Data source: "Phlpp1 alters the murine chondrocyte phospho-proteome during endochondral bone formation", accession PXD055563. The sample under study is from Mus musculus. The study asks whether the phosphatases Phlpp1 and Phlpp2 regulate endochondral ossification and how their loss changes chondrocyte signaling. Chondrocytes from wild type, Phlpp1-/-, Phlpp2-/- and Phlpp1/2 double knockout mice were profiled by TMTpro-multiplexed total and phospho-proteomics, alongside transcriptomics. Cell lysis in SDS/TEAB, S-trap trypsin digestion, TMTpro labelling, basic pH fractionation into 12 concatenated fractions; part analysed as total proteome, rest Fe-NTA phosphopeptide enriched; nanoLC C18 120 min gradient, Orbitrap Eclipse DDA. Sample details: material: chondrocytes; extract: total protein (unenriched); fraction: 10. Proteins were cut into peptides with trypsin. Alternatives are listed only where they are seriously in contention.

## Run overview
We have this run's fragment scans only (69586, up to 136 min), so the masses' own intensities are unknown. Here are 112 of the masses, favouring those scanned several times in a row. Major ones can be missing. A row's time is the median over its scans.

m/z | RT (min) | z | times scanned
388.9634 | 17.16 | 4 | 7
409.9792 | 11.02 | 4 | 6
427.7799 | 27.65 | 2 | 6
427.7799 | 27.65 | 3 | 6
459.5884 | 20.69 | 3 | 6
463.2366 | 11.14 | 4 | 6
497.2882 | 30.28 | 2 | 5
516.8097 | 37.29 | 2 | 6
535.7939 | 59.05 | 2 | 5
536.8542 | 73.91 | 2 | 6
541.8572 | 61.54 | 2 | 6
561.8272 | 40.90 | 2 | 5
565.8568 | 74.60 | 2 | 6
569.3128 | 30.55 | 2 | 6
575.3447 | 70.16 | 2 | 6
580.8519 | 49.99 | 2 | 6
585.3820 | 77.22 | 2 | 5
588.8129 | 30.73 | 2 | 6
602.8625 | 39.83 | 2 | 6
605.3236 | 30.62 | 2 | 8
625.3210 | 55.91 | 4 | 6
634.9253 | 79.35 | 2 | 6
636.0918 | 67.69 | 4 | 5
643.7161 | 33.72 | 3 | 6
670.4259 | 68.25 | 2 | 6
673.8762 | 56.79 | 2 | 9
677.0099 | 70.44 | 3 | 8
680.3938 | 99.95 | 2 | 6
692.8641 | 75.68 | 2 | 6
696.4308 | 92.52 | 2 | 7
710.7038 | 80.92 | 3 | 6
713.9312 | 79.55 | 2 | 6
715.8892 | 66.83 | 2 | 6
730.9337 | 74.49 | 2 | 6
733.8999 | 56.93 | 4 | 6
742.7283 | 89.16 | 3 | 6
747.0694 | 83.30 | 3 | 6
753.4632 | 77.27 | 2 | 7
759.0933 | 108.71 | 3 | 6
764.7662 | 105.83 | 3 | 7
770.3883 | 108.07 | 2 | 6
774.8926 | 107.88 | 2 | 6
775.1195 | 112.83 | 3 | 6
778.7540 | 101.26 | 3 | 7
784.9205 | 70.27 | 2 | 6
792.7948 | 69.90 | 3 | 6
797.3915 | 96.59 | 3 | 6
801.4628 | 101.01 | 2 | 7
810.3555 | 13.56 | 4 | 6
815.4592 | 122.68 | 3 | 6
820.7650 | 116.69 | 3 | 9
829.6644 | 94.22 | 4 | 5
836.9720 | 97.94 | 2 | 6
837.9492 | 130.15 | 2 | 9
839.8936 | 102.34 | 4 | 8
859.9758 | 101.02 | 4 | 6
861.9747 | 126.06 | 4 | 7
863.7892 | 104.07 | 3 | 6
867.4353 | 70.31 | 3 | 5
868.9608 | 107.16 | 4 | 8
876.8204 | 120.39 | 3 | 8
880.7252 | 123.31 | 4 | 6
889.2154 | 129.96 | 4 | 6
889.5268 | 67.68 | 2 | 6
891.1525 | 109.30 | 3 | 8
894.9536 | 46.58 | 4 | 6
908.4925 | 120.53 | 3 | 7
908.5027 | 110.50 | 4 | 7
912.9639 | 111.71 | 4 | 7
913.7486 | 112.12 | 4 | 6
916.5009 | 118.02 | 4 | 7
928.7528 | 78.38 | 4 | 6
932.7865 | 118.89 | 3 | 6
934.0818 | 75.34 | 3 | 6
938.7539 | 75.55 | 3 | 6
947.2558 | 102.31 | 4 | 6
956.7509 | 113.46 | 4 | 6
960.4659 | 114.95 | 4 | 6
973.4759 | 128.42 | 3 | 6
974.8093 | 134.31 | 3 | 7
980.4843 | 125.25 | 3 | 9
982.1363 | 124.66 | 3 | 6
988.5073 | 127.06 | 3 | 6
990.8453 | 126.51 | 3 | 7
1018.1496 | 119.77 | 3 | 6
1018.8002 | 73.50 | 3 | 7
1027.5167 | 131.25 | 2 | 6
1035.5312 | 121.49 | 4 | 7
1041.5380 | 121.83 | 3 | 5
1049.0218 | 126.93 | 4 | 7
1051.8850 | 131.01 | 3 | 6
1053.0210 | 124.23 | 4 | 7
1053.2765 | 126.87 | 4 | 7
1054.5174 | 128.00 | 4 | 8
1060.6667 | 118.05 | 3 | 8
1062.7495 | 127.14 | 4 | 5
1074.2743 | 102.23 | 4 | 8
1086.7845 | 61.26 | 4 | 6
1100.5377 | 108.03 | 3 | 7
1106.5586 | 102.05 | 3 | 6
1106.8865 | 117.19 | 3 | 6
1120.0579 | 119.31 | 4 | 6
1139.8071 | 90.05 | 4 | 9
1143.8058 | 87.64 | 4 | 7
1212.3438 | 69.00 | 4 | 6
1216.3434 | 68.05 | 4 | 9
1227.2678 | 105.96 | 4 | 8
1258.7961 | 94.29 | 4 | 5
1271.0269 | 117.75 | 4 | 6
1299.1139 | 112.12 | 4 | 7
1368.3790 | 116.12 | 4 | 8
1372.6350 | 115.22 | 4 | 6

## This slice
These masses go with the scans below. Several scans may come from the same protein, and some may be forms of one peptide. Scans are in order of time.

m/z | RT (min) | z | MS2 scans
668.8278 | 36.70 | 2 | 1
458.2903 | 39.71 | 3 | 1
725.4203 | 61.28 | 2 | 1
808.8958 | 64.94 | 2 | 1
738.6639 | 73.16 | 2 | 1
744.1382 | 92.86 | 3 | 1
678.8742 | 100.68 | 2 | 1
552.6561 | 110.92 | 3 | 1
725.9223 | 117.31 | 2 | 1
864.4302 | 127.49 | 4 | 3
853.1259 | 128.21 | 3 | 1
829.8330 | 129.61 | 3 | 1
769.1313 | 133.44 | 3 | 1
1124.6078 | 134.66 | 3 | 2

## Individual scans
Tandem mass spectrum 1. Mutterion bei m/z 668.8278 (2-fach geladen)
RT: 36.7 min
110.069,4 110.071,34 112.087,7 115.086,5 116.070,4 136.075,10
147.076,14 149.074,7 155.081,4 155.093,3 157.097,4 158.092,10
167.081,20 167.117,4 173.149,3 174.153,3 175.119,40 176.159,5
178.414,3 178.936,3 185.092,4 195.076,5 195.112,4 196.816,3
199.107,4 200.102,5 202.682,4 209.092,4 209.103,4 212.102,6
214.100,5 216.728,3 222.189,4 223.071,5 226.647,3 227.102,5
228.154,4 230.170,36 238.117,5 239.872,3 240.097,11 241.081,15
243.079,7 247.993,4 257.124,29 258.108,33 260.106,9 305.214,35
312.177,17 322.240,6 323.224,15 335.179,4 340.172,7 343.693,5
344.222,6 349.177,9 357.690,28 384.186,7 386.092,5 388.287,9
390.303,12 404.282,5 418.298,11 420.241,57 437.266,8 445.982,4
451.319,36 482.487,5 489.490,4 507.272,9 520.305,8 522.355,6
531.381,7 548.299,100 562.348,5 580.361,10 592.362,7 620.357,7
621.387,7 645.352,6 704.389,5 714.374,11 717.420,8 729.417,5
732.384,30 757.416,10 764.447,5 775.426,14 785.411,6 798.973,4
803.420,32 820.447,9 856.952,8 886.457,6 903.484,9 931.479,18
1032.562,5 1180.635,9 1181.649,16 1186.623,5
Suggested sequence: (+304.21)-DQPSAQMQQ - 0.98
Source protein: Isoform Beta-1 of Mitogen-activated protein kinase 9 (Mapk9, Q9WTU6-3) (or a close relative)
Annotated peaks:
| m/z | ion |
|---|---|
| 147.08 | y1+ +Q |
| 420.24 | b1+ +(+304.21)-D |
| 548.30 | b2+ +Q |
| 645.35 | b3+ +P |
| 732.38 | b4+ +S |
| 803.42 | b5+ +A |
| 931.48 | b6+ +Q |
| 257.12 | y2-H2O+ |
| 258.11 | y2-NH3+ |
| 714.37 | b4-H2O+ |
| 785.41 | b5-H2O+ |
| 520.31 | a2+ |
| 704.39 | a4+ |
| 775.43 | a5+ |
| 903.48 | a6+ |
| 384.19 | int. QPSA |
| 305.21 | whole tag |

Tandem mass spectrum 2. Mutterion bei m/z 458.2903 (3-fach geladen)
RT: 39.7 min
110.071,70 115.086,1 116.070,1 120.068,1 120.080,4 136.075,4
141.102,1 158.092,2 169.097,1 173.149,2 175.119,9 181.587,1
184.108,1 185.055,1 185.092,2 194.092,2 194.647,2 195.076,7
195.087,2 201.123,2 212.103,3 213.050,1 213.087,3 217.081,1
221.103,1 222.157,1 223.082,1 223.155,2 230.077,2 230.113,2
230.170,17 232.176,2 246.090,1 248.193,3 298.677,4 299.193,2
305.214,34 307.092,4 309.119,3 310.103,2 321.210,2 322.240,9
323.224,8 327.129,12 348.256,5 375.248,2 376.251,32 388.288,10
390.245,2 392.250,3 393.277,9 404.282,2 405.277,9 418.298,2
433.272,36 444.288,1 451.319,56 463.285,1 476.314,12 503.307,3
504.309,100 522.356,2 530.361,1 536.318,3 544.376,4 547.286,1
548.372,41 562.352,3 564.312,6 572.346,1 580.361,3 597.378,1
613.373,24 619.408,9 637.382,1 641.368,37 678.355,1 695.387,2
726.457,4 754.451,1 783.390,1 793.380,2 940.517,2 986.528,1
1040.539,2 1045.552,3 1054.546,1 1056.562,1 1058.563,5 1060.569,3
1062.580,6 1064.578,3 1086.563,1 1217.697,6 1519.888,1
Suggested sequence: (+304.21)-AQHIAPK(+304.21) - 0.98
Source protein: Telomerase-binding protein EST1A (Smg6, P61406)
Annotated peaks:
| m/z | ion |
|---|---|
| 451.32 | y1+ +K(+304.21) |
| 548.37 | y2+ +P |
| 619.41 | y3+ +A |
| 376.25 | b1+ +(+304.21)-A |
| 504.31 | b2+ +Q |
| 641.37 | b3+ +H |
| 754.45 | b4+ +I |
| 530.36 | y2-H2O+ |
| 348.26 | a1+ |
| 476.31 | a2+ |
| 613.37 | a3+ |
| 726.46 | a4+ |
| 141.10 | int. AP-CO |
| 169.10 | int. AP |
| 110.07 | immonium H |
| 305.21 | whole tag |

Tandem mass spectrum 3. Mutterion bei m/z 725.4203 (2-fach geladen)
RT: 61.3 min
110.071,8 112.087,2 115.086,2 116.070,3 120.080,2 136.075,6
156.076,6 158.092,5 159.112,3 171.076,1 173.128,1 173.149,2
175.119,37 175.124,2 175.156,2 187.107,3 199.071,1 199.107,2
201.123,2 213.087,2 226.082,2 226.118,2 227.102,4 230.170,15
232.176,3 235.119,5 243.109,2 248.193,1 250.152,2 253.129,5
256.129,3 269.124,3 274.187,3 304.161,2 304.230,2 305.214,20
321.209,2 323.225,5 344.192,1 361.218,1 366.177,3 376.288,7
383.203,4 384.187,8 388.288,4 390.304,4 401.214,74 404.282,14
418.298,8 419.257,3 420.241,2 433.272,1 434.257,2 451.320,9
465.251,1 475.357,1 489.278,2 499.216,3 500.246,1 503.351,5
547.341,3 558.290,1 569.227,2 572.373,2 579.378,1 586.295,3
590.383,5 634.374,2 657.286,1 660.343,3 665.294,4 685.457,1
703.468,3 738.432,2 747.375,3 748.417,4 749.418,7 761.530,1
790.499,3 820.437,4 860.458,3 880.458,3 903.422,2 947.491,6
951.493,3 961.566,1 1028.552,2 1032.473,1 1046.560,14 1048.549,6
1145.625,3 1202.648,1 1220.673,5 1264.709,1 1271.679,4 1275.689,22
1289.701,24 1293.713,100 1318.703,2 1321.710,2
Suggested sequence: (+304.21)-VVSLSGNQSVR - 0.99
Source protein: ATP-dependent 6-phosphofructokinase, liver type (Pfkl, P12382)
Annotated peaks:
| m/z | ion |
|---|---|
| 175.12 | y1+ +R |
| 274.19 | y2+ +V |
| 361.22 | y3+ +S |
| 489.28 | y4+ +Q |
| 660.34 | y6+ +GN |
| 747.38 | y7+ +S |
| 860.46 | y8+ +L |
| 947.49 | y9+ +S |
| 1046.56 | y10+ +V |
| 404.28 | b1+ +(+304.21)-V |
| 503.35 | b2+ +V |
| 590.38 | b3+ +S |
| 703.47 | b4+ +L |
| 790.50 | b5+ +S |
| 961.57 | b7+ +GN |
| 158.09 | y1-NH3+ |
| 344.19 | y3-NH3+ |
| 586.30 | y5-NH3+ |
| 1028.55 | y10-H2O+ |
| 572.37 | b3-H2O+ |
| 685.46 | b4-H2O+ |
| 376.29 | a1+ |
| 475.36 | a2+ |
| 112.09 | immonium R-NH3 |
| 305.21 | whole tag |

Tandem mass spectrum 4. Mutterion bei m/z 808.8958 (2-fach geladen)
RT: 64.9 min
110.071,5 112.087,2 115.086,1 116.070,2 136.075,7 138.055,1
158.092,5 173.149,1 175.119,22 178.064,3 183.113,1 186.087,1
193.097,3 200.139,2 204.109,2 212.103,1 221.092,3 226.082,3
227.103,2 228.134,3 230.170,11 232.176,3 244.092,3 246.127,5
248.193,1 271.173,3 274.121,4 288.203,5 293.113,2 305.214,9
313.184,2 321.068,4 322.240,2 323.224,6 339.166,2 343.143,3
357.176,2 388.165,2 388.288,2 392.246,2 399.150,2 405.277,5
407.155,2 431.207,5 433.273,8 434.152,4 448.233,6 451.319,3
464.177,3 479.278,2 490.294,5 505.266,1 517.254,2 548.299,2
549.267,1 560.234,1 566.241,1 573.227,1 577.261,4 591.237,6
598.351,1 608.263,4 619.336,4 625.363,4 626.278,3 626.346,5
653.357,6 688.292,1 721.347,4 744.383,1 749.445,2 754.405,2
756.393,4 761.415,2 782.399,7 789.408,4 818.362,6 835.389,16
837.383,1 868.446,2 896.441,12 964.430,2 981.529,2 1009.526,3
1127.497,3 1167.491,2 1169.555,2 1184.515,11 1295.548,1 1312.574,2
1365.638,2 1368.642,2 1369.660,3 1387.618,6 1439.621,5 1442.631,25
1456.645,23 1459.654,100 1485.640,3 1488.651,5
Suggested sequence: (+304.21)-QGYENLC(+57.02)C(+57.02)LR - 0.99
Source protein: Protein BUD31 homolog (Bud31, Q6PGH1)
Annotated peaks:
| m/z | ion |
|---|---|
| 175.12 | y1+ +R |
| 288.20 | y2+ +L |
| 448.23 | y3+ +C(+57.02) |
| 608.26 | y4+ +C(+57.02) |
| 721.35 | y5+ +L |
| 835.39 | y6+ +N |
| 964.43 | y7+ +E |
| 1127.50 | y8+ +Y |
| 1184.52 | y9+ +G |
| 433.27 | b1+ +(+304.21)-Q |
| 490.29 | b2+ +G |
| 653.36 | b3+ +Y |
| 782.40 | b4+ +E |
| 896.44 | b5+ +N |
| 1009.53 | b6+ +L |
| 1169.56 | b7+ +C(+57.02) |
| 158.09 | y1-NH3+ |
| 271.17 | y2-NH3+ |
| 431.21 | y3-NH3+ |
| 591.24 | y4-NH3+ |
| 818.36 | y6-NH3+ |
| 1167.49 | y9-NH3+ |
| 405.28 | a1+ |
| 625.36 | a3+ |
| 754.41 | a4+ |
| 868.45 | a5+ |
| 981.53 | a6+ |
| 339.17 | int. ENL-H2O |
| 357.18 | int. ENL |
| 388.17 | int. NLC(+57.02) |
| 407.16 | int. YEN |
| 434.15 | int. LC(+57.02)C(+57.02) |
| 464.18 | int. GYEN |
| 112.09 | immonium R-NH3 |
| 136.08 | immonium Y |
| 305.21 | whole tag |

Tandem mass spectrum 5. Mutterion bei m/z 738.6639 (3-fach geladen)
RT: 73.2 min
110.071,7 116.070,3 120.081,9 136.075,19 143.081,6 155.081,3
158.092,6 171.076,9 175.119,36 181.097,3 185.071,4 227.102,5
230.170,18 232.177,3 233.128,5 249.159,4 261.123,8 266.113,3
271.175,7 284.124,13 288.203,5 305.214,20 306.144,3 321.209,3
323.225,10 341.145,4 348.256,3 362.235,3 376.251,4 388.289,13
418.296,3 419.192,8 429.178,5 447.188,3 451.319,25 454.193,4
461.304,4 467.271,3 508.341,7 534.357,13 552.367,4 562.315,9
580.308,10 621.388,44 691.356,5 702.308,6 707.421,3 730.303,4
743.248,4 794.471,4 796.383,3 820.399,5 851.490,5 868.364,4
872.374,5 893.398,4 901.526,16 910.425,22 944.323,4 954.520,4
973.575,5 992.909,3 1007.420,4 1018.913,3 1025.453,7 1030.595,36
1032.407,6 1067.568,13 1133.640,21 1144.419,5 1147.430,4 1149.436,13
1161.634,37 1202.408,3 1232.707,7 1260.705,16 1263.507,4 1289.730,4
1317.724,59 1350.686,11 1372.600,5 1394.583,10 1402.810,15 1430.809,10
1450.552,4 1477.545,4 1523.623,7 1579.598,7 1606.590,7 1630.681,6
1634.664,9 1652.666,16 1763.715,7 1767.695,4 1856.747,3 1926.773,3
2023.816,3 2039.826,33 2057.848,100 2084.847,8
Suggested sequence: (+304.21)-AADEEAFEDNSEEYIR and a sodium ion in place of a proton (+21.982 Da), position not fixed by the fragments - 0.90
Source protein: Exportin-2 (Cse1l, Q9ERK4)
Annotated peaks:
| m/z | ion |
|---|---|
| 175.12 | y1+ +R |
| 288.20 | y2+ +I |
| 580.31 | y4+ +EY |
| 796.38 | y6+ +SE |
| 910.43 | y7+ +N |
| 1025.45 | y8+ +D |
| 1394.58 | y11+ +AFE(+21.98) |
| 1523.62 | y12+ +E |
| 1652.67 | y13+ +E |
| 1767.70 | y14+ +D |
| 376.25 | b1+ +(+304.21)-A |
| 562.32 | b3+ +AD |
| 691.36 | b4+ +E |
| 820.40 | b5+ +E |
| 1634.66 | b12+ |
| 1763.72 | b13+ +E |
| 1926.77 | b14+ +Y |
| 158.09 | y1-NH3+ |
| 271.18 | y2-NH3+ |
| 893.40 | y7-NH3+ |
| 348.26 | a1+ |
| 120.08 | immonium F |
| 136.08 | immonium Y |
| 305.21 | whole tag |

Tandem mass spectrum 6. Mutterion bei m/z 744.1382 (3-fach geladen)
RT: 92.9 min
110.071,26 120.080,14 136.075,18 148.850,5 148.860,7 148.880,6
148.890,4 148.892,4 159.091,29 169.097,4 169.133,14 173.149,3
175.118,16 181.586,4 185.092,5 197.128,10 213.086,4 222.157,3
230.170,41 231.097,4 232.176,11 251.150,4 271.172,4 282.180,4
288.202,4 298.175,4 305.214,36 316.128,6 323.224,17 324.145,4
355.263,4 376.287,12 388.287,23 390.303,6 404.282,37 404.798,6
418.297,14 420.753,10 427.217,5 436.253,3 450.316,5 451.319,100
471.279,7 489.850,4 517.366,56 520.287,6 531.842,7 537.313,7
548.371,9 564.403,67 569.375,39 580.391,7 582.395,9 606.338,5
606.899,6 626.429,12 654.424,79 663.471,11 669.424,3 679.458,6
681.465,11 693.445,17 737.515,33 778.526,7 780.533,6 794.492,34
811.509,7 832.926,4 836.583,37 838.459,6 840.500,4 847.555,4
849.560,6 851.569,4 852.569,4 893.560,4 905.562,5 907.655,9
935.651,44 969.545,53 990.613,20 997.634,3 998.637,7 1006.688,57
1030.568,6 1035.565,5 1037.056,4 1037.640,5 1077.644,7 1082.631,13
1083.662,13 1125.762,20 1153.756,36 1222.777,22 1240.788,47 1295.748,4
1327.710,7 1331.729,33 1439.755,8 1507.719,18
Suggested sequence: (+304.21)-K(+304.21)VVAFSPVTELK(+304.21) - 0.99
Source protein: ATP-dependent 6-phosphofructokinase, liver type (Pfkl, P12382)
Annotated peaks:
| m/z | ion |
|---|---|
| 451.32 | y1+ +K(+304.21) |
| 564.40 | y2+ +L |
| 693.45 | y3+ +E |
| 794.49 | y4+ +T |
| 893.56 | y5+ +V |
| 990.61 | y6+ +P |
| 1077.64 | y7+ +S |
| 1295.75 | y9+ +AF |
| 737.52 | b1+ +(+304.21)-K(+304.21) |
| 836.58 | b2+ +V |
| 935.65 | b3+ +V |
| 1006.69 | b4+ +A |
| 1153.76 | b5+ +F |
| 1240.79 | b6+ +S |
| 669.42 | b7++ +P |
| 1222.78 | b6-H2O+ |
| 907.66 | a3+ |
| 1125.76 | a5+ |
| 298.18 | int. PVT |
| 427.22 | int. PVTE |
| 120.08 | immonium F |
| 305.21 | whole tag |

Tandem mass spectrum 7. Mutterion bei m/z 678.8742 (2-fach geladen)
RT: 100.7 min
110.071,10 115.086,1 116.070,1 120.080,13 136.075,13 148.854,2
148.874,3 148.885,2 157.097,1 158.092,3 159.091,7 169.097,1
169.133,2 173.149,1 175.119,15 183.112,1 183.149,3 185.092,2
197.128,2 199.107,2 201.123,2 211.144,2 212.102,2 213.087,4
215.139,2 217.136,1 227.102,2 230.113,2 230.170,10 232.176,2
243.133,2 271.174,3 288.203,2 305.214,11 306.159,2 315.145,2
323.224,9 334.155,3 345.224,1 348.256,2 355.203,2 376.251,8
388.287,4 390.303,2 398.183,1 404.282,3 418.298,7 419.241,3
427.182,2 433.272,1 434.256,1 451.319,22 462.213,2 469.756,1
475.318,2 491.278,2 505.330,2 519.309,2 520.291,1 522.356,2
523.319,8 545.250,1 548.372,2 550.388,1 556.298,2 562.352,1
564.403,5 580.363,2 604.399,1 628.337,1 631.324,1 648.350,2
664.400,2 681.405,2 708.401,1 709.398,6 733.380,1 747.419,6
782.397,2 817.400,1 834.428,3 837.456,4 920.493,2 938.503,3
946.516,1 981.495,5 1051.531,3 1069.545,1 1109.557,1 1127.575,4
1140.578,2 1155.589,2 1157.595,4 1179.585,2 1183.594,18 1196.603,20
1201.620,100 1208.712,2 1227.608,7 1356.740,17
Suggested sequence: (+304.21)-AFWQTMIR - 0.99
Source protein: Ribosomal RNA processing protein 1 homolog A (Rrp1, P56183)
Annotated peaks:
| m/z | ion |
|---|---|
| 175.12 | y1+ +R |
| 288.20 | y2+ +I |
| 419.24 | y3+ +M |
| 520.29 | y4+ +T |
| 648.35 | y5+ +Q |
| 834.43 | y6+ +W |
| 981.50 | y7+ +F |
| 376.25 | b1+ +(+304.21)-A |
| 523.32 | b2+ +F |
| 709.40 | b3+ +W |
| 837.46 | b4+ +Q |
| 938.50 | b5+ +T |
| 1069.55 | b6+ +M |
| 158.09 | y1-NH3+ |
| 271.17 | y2-NH3+ |
| 631.32 | y5-NH3+ |
| 817.40 | y6-NH3+ |
| 920.49 | b5-H2O+ |
| 1051.53 | b6-H2O+ |
| 348.26 | a1+ |
| 681.41 | a3+ |
| 1356.74 | precursor+ |
| 462.21 | int. FWQ |
| 120.08 | immonium F |
| 159.09 | immonium W |
| 305.21 | whole tag |

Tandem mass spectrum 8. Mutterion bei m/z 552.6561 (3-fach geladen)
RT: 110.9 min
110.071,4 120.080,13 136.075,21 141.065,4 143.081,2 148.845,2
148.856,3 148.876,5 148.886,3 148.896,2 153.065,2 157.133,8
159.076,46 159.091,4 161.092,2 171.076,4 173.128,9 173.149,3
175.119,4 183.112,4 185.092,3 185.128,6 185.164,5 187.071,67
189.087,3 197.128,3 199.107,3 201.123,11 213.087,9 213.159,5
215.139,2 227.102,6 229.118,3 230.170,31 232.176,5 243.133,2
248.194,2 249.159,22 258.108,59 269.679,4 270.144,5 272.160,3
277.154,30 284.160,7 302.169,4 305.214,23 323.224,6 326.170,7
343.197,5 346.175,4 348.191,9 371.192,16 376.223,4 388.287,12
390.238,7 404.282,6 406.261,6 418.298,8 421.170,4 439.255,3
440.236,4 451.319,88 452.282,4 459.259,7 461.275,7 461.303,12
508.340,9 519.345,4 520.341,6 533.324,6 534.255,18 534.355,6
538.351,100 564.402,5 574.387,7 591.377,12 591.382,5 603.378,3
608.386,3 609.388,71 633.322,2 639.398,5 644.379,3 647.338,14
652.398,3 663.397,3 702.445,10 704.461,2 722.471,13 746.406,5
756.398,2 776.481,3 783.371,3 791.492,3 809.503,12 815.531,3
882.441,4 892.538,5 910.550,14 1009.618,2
Suggested sequence: DAAIYLVTSLASK(+304.21) - 0.99
Source protein: Exportin-2 (Cse1l, Q9ERK4)
Annotated peaks:
| m/z | ion |
|---|---|
| 451.32 | y1+ +K(+304.21) |
| 538.35 | y2+ +S |
| 269.68 | y2++ |
| 609.39 | y3+ +A |
| 722.47 | y4+ +L |
| 809.50 | y5+ +S |
| 910.55 | y6+ +T |
| 1009.62 | y7+ +V |
| 187.07 | b2+ +DA |
| 258.11 | b3+ +A |
| 371.19 | b4+ +I |
| 534.26 | b5+ +Y |
| 647.34 | b6+ +L |
| 746.41 | b7+ +V |
| 520.34 | y2-H2O+ |
| 591.38 | y3-H2O+ |
| 704.46 | y4-H2O+ |
| 791.49 | y5-H2O+ |
| 892.54 | y6-H2O+ |
| 159.08 | a2+ |
| 343.20 | a4+ |
| 143.08 | int. AA |
| 157.13 | int. AI-CO |
| 161.09 | int. TS-CO |
| 171.08 | int. TS-H2O |
| 173.13 | int. VT-CO |
| 183.11 | int. VT-H2O |
| 185.13 | int. AI |
| 185.16 | int. LV-CO |
| 189.09 | int. TS |
| 201.12 | int. VT |
| 213.16 | int. LV |
| 249.16 | int. IY-CO |
| 272.16 | int. SLA |
| 277.15 | int. IY |
| 284.16 | int. TSL-H2O |
| 302.17 | int. TSL |
| 348.19 | int. AIY |
| 376.22 | int. YLV |
| 390.24 | int. IYL |
| 461.28 | int. AIYL |
| 136.08 | immonium Y |
| 305.21 | whole tag |

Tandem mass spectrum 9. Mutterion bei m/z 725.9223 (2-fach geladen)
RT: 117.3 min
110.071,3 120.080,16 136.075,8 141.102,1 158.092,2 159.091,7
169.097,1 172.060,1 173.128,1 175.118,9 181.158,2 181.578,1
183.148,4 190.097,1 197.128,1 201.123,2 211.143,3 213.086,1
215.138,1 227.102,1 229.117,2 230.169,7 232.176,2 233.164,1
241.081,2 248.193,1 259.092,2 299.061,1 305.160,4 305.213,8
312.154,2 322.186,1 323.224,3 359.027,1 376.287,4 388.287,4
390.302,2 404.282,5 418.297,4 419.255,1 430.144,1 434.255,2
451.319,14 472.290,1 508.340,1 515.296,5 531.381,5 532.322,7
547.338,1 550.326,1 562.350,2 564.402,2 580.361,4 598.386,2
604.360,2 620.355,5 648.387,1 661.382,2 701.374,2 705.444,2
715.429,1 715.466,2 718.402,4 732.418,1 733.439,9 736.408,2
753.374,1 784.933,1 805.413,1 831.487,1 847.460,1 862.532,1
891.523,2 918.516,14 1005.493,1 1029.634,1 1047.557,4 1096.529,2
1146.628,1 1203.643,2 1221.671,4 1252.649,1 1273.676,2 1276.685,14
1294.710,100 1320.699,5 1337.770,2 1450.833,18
Suggested sequence: (+304.21)-VESLWPIFR - 0.99
Source protein: Protein BUD31 homolog (Bud31, Q6PGH1)
Annotated peaks:
| m/z | ion |
|---|---|
| 175.12 | y1+ +R |
| 322.19 | y2+ +F |
| 532.32 | y4+ +PI |
| 718.40 | y5+ +W |
| 831.49 | y6+ +L |
| 918.52 | y7+ +S |
| 1047.56 | y8+ +E |
| 404.28 | b1+ +(+304.21)-V |
| 620.36 | b3+ +ES |
| 733.44 | b4+ +L |
| 158.09 | y1-NH3+ |
| 305.16 | y2-NH3+ |
| 515.30 | y4-NH3+ |
| 701.37 | y5-NH3+ |
| 715.43 | b4-H2O+ |
| 376.29 | a1+ |
| 705.44 | a4+ |
| 1450.83 | precursor+ |
| 120.08 | immonium F |
| 159.09 | immonium W |
| 305.21 | whole tag |

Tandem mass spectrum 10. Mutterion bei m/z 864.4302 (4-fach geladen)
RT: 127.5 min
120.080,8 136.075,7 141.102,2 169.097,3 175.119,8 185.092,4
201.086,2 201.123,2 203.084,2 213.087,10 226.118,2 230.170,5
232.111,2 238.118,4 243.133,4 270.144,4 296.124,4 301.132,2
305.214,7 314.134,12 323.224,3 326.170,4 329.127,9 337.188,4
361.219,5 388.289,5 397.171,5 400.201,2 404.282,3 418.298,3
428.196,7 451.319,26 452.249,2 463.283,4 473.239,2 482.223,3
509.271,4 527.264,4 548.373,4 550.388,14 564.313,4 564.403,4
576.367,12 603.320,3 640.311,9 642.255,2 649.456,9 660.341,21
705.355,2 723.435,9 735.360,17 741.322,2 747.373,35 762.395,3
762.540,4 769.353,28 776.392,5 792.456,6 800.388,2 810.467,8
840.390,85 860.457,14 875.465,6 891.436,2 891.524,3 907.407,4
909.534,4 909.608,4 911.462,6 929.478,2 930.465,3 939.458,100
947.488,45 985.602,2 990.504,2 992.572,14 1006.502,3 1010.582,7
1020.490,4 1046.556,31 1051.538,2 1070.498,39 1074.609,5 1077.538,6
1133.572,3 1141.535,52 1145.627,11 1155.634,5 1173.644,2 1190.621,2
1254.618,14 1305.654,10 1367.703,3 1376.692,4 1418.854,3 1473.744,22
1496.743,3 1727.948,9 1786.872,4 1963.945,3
Against scan 3, the neutral mass is about 2004.87 Da heavier. The peaks in common include scan 3's y1+, y3+, y6+, y7+, y8+, y9+ and y10+.
Suggested sequence: (+304.21)-M(+15.99)GMEAVMALLEATPDTPAC(+57.02)VVSLSGNQSVR - 0.95
Source protein: ATP-dependent 6-phosphofructokinase, liver type (Pfkl, P12382)
Annotated peaks:
| m/z | ion |
|---|---|
| 175.12 | y1+ +R |
| 361.22 | y3+ +SV |
| 603.32 | y5+ +NQ |
| 660.34 | y6+ +G |
| 747.37 | y7+ +S |
| 860.46 | y8+ +L |
| 947.49 | y9+ +S |
| 1046.56 | y10+ +V |
| 1145.63 | y11+ +V |
| 1305.65 | y12+ +C(+57.02) |
| 1376.69 | y13+ +A |
| 1473.74 | y14+ +P |
| 1786.87 | y17+ +PDT |
| 452.25 | b1+ +(+304.21)-M(+15.99) |
| 509.27 | b2+ +G |
| 640.31 | b3+ +M |
| 769.35 | b4+ +E |
| 840.39 | b5+ +A |
| 939.46 | b6+ +V |
| 1070.50 | b7+ +M |
| 1141.54 | b8+ +A |
| 1254.62 | b9+ +L |
| 1367.70 | b10+ +L |
| 1496.74 | b11+ +E |
| 929.48 | y9-H2O+ |
| 930.47 | y9-NH3+ |
| 564.31 | y11-H2O++ |
| 705.36 | b4-CH4SO+ |
| 776.39 | b5-CH4SO+ |
| 875.47 | b6-CH4SO+ |
| 1006.50 | b7-CH4SO+ |
| 1077.54 | b8-CH4SO+ |
| 1190.62 | b9-CH4SO+ |
| 1963.95 | b16-H2O+ |
| 911.46 | a6+ |
| 141.10 | int. PA-CO |
| 169.10 | int. PA |
| 185.09 | int. PD-CO |
| 201.09 | int. EA |
| 201.12 | int. SL |
| 203.08 | int. MA |
| 213.09 | int. PD |
| 243.13 | int. LE |
| 270.14 | int. ATP |
| 296.12 | int. TPD-H2O |
| 314.13 | int. TPD |
| 329.13 | int. PAC(+57.02) |
| 428.20 | int. PAC(+57.02)V |
| 482.22 | int. PDTPA |
| 527.26 | int. PAC(+57.02)VV |
| 642.26 | int. PDTPAC(+57.02) |
| 305.21 | whole tag |

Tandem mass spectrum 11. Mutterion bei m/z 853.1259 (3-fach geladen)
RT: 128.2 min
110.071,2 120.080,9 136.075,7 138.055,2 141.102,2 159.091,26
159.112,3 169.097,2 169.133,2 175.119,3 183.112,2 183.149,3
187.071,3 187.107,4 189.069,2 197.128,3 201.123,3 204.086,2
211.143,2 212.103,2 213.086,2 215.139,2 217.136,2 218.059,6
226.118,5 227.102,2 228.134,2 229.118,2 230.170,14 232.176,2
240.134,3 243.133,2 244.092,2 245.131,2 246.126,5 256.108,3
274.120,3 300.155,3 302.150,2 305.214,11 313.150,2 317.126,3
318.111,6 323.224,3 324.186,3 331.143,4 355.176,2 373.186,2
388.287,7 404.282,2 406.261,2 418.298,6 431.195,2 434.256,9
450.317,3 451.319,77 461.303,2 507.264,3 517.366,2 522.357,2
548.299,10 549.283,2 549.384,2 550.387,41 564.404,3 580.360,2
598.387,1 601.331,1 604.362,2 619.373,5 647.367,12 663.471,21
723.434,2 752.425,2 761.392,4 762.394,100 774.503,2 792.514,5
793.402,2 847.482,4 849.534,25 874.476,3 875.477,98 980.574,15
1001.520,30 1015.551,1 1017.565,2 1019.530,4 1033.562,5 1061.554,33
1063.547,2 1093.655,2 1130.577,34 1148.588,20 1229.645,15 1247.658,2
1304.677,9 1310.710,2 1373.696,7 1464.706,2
Suggested sequence: (+304.21)-ENVDIWSVGC(+57.02)IMGELVK(+304.21) - 0.99
Source protein: Isoform Beta-1 of Mitogen-activated protein kinase 9 (Mapk9, Q9WTU6-3)
Annotated peaks:
| m/z | ion |
|---|---|
| 451.32 | y1+ +K(+304.21) |
| 550.39 | y2+ +V |
| 663.47 | y3+ +L |
| 792.51 | y4+ +E |
| 849.53 | y5+ +G |
| 980.57 | y6+ +M |
| 1093.66 | y7+ +I |
| 1310.71 | y9+ +GC(+57.02) |
| 434.26 | b1+ +(+304.21)-E |
| 548.30 | b2+ +N |
| 647.37 | b3+ +V |
| 762.39 | b4+ +D |
| 875.48 | b5+ +I |
| 1061.55 | b6+ +W |
| 1148.59 | b7+ +S |
| 1247.66 | b8+ +V |
| 1304.68 | b9+ +G |
| 1464.71 | b10+ +C(+57.02) |
| 774.50 | y4-H2O+ |
| 1130.58 | b7-H2O+ |
| 1229.65 | b8-H2O+ |
| 406.26 | a1+ |
| 619.37 | a3+ |
| 847.48 | a5+ |
| 1033.56 | a6+ |
| 159.11 | int. SV-CO |
| 169.10 | int. SV-H2O |
| 187.07 | int. GE |
| 187.11 | int. SV |
| 189.07 | int. MG |
| 201.12 | int. DI-CO |
| 215.14 | int. EL-CO |
| 217.14 | int. IM-CO |
| 218.06 | int. GC(+57.02) |
| 229.12 | int. DI |
| 243.13 | int. EL |
| 245.13 | int. IM |
| 256.11 | int. WS-H2O |
| 274.12 | int. WS |
| 300.16 | int. GEL |
| 317.13 | int. VGC(+57.02) |
| 318.11 | int. MGE |
| 331.14 | int. GC(+57.02)I |
| 355.18 | int. WSV-H2O |
| 373.19 | int. WSV |
| 431.20 | int. IMGE |
| 159.09 | immonium W |
| 305.21 | whole tag |

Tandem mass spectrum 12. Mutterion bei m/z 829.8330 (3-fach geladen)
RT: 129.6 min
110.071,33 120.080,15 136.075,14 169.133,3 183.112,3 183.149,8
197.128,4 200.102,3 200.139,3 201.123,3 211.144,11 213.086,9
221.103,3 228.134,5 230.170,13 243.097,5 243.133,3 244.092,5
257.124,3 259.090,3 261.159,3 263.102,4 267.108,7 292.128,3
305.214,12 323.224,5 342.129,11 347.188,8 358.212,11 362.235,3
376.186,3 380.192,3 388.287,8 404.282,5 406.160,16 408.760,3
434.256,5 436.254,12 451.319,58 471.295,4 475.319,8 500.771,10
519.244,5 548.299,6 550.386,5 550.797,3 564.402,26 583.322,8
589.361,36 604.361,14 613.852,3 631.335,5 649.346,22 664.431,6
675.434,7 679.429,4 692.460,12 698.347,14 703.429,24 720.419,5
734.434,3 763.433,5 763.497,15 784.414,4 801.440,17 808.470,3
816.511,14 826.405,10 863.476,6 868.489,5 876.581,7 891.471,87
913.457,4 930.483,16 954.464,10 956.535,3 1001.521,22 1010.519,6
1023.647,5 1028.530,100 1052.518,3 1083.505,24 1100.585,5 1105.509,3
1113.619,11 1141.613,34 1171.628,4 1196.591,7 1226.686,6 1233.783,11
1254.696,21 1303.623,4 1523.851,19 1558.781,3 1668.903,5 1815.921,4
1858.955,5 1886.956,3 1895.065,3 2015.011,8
Suggested sequence: (+304.21)-ENTIEHLLPLFLAQLK(+304.21) - 0.99
Source protein: Serine/threonine-protein phosphatase 2A 65 kDa regulatory subunit A beta isoform (Ppp2r1b, Q7TNP2)
Annotated peaks:
| m/z | ion |
|---|---|
| 451.32 | y1+ +K(+304.21) |
| 564.40 | y2+ +L |
| 692.46 | y3+ +Q |
| 763.50 | y4+ +A |
| 876.58 | y5+ +L |
| 1023.65 | y6+ +F |
| 1233.78 | y8+ +PL |
| 434.26 | b1+ +(+304.21)-E |
| 548.30 | b2+ +N |
| 649.35 | b3+ +T |
| 891.47 | b5+ +IE |
| 1028.53 | b6+ +H |
| 1141.61 | b7+ +L |
| 1254.70 | b8+ +L |
| 675.43 | y3-NH3+ |
| 631.34 | b3-H2O+ |
| 1010.52 | b6-H2O+ |
| 863.48 | a5+ |
| 1113.62 | a7+ |
| 183.15 | int. LP-CO |
| 200.10 | int. AQ |
| 211.14 | int. LP |
| 243.13 | int. IE |
| 261.16 | int. LF |
| 267.11 | int. EH |
| 358.21 | int. PLF |
| 380.19 | int. IEH |
| 471.30 | int. LPLF |
| 110.07 | immonium H |
| 120.08 | immonium F |
| 305.21 | whole tag |
Another precursor seems to contribute: (+304.21)-VAEVLFDAADANAIEEVNLAYENVK(+304.21)/4 at m/z 829.70, with b2+ 475.32, y2+ 550.39, b3+ 604.36, y3+ 664.43, b4+ 703.43, b5+ 816.51, y5+ 956.54

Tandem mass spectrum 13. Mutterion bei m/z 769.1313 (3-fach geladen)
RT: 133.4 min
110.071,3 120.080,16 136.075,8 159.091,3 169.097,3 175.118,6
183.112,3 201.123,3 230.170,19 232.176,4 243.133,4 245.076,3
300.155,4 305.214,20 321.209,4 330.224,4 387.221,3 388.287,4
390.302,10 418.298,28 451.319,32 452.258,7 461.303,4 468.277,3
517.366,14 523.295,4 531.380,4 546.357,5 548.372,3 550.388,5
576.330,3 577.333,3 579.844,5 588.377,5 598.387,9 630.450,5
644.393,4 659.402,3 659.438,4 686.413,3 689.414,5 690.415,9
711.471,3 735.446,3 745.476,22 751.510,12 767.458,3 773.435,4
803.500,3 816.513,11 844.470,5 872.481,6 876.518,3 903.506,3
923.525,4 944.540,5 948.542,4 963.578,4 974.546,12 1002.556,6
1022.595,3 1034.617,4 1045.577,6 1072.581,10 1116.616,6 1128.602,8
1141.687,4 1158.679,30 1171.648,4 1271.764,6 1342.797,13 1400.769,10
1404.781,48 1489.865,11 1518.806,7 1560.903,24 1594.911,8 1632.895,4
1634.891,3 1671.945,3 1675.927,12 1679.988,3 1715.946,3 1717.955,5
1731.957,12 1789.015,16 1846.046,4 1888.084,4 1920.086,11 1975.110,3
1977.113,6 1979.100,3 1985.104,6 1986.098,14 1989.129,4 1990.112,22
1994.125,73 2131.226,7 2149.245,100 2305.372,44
Suggested sequence: no reliable match

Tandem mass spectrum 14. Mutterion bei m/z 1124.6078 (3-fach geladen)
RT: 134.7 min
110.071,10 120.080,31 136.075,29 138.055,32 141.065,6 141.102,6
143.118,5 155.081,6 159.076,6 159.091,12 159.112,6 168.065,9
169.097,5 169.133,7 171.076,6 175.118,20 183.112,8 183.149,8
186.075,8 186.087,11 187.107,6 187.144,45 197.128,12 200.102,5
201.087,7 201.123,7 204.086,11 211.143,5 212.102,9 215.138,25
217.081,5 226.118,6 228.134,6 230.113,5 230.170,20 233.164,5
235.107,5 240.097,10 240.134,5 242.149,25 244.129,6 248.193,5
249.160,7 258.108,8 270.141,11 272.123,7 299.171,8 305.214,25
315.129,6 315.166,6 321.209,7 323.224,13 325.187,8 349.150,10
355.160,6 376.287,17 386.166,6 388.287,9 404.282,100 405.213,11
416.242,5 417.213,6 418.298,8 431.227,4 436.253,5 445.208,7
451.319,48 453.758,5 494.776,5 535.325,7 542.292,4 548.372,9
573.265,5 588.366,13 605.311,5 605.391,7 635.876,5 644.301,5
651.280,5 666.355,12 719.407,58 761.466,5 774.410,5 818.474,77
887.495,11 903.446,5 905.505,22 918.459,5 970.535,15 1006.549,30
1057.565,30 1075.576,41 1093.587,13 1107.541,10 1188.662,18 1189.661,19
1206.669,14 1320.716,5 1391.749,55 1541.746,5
Suggested sequence: (+304.21)-VPSMVSTSLNAEALQYLQGYLQAASVTLL - 0.90
Source protein: Exportin-2 (Cse1l, Q9ERK4)
Annotated peaks:
| m/z | ion |
|---|---|
| 404.28 | b1+ +(+304.21)-V |
| 588.37 | b3+ +PS |
| 719.41 | b4+ +M |
| 818.47 | b5+ +V |
| 905.51 | b6+ +S |
| 1006.55 | b7+ +T |
| 1093.59 | b8+ +S |
| 1206.67 | b9+ +L |
| 1320.72 | b10+ +N |
| 1391.75 | b11+ +A |
| 887.50 | b6-H2O+ |
| 1075.58 | b8-H2O+ |
| 1188.66 | b9-H2O+ |
| 376.29 | a1+ |
| 212.10 | int. AAS-H2O |
| 230.11 | int. AAS |
| 272.12 | int. AEA |
| 299.17 | int. LNA |
| 315.13 | int. NAE |
| 315.17 | int. SLN |
| 349.15 | int. QGY |
| 386.17 | int. NAEA |
| 405.21 | int. LQY |
| 136.08 | immonium Y |
| 305.21 | whole tag |
| 1189.66 | b9-H2O+ M+1 |

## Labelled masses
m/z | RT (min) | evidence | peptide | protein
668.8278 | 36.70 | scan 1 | (+304.21)-DQPSAQMQQ | Mapk9 (or a close relative)
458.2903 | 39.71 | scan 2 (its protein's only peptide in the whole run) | (+304.21)-AQHIAPK(+304.21) | Smg6 (rests on one peptide)
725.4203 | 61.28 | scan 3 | (+304.21)-VVSLSGNQSVR | Pfkl
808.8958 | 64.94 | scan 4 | (+304.21)-QGYENLC(+57.02)C(+57.02)LR | Bud31
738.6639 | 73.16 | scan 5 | (+304.21)-AADEEAFEDNSEEYIR with a sodium ion in place of a proton (+21.982 Da) (unlocalised) | Cse1l
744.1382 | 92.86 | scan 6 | (+304.21)-K(+304.21)VVAFSPVTELK(+304.21) | Pfkl
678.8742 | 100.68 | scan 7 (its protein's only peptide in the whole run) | (+304.21)-AFWQTMIR | Rrp1 (rests on one peptide)
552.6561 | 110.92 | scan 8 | DAAIYLVTSLASK(+304.21) | Cse1l
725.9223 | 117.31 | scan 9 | (+304.21)-VESLWPIFR | Bud31
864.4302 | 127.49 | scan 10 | (+304.21)-M(+15.99)GMEAVMALLEATPDTPAC(+57.02)VVSLSGNQSVR | Pfkl
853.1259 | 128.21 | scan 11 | (+304.21)-ENVDIWSVGC(+57.02)IMGELVK(+304.21) | Mapk9
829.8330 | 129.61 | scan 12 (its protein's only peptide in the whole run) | (+304.21)-ENTIEHLLPLFLAQLK(+304.21) | Ppp2r1b (rests on one peptide)
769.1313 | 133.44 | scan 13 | not assigned | -
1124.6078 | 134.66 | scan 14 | (+304.21)-VPSMVSTSLNAEALQYLQGYLQAASVTLL | Cse1l

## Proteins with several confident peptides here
- Scans 1 and 11: 2 peptides of Isoform Beta-1 of Mitogen-activated protein kinase 9 (Mapk9, Q9WTU6-3). These scans cover residues 204-220 and 373-381 of its 381 residues. 1 of the peptides could also come from a close relative.
- Scans 3, 6 and 10: 3 peptides of ATP-dependent 6-phosphofructokinase, liver type (Pfkl, P12382). These scans cover residues 316-345 and 715-726 of its 780 residues.
- Scans 4 and 9: 2 peptides of Protein BUD31 homolog (Bud31, Q6PGH1). These scans cover residues 43-51 and 95-104 of its 144 residues.
- Scans 5, 8 and 14: 3 peptides of Exportin-2 (Cse1l, Q9ERK4). These scans cover residues 356-371, 428-440 and 943-971 of its 971 residues.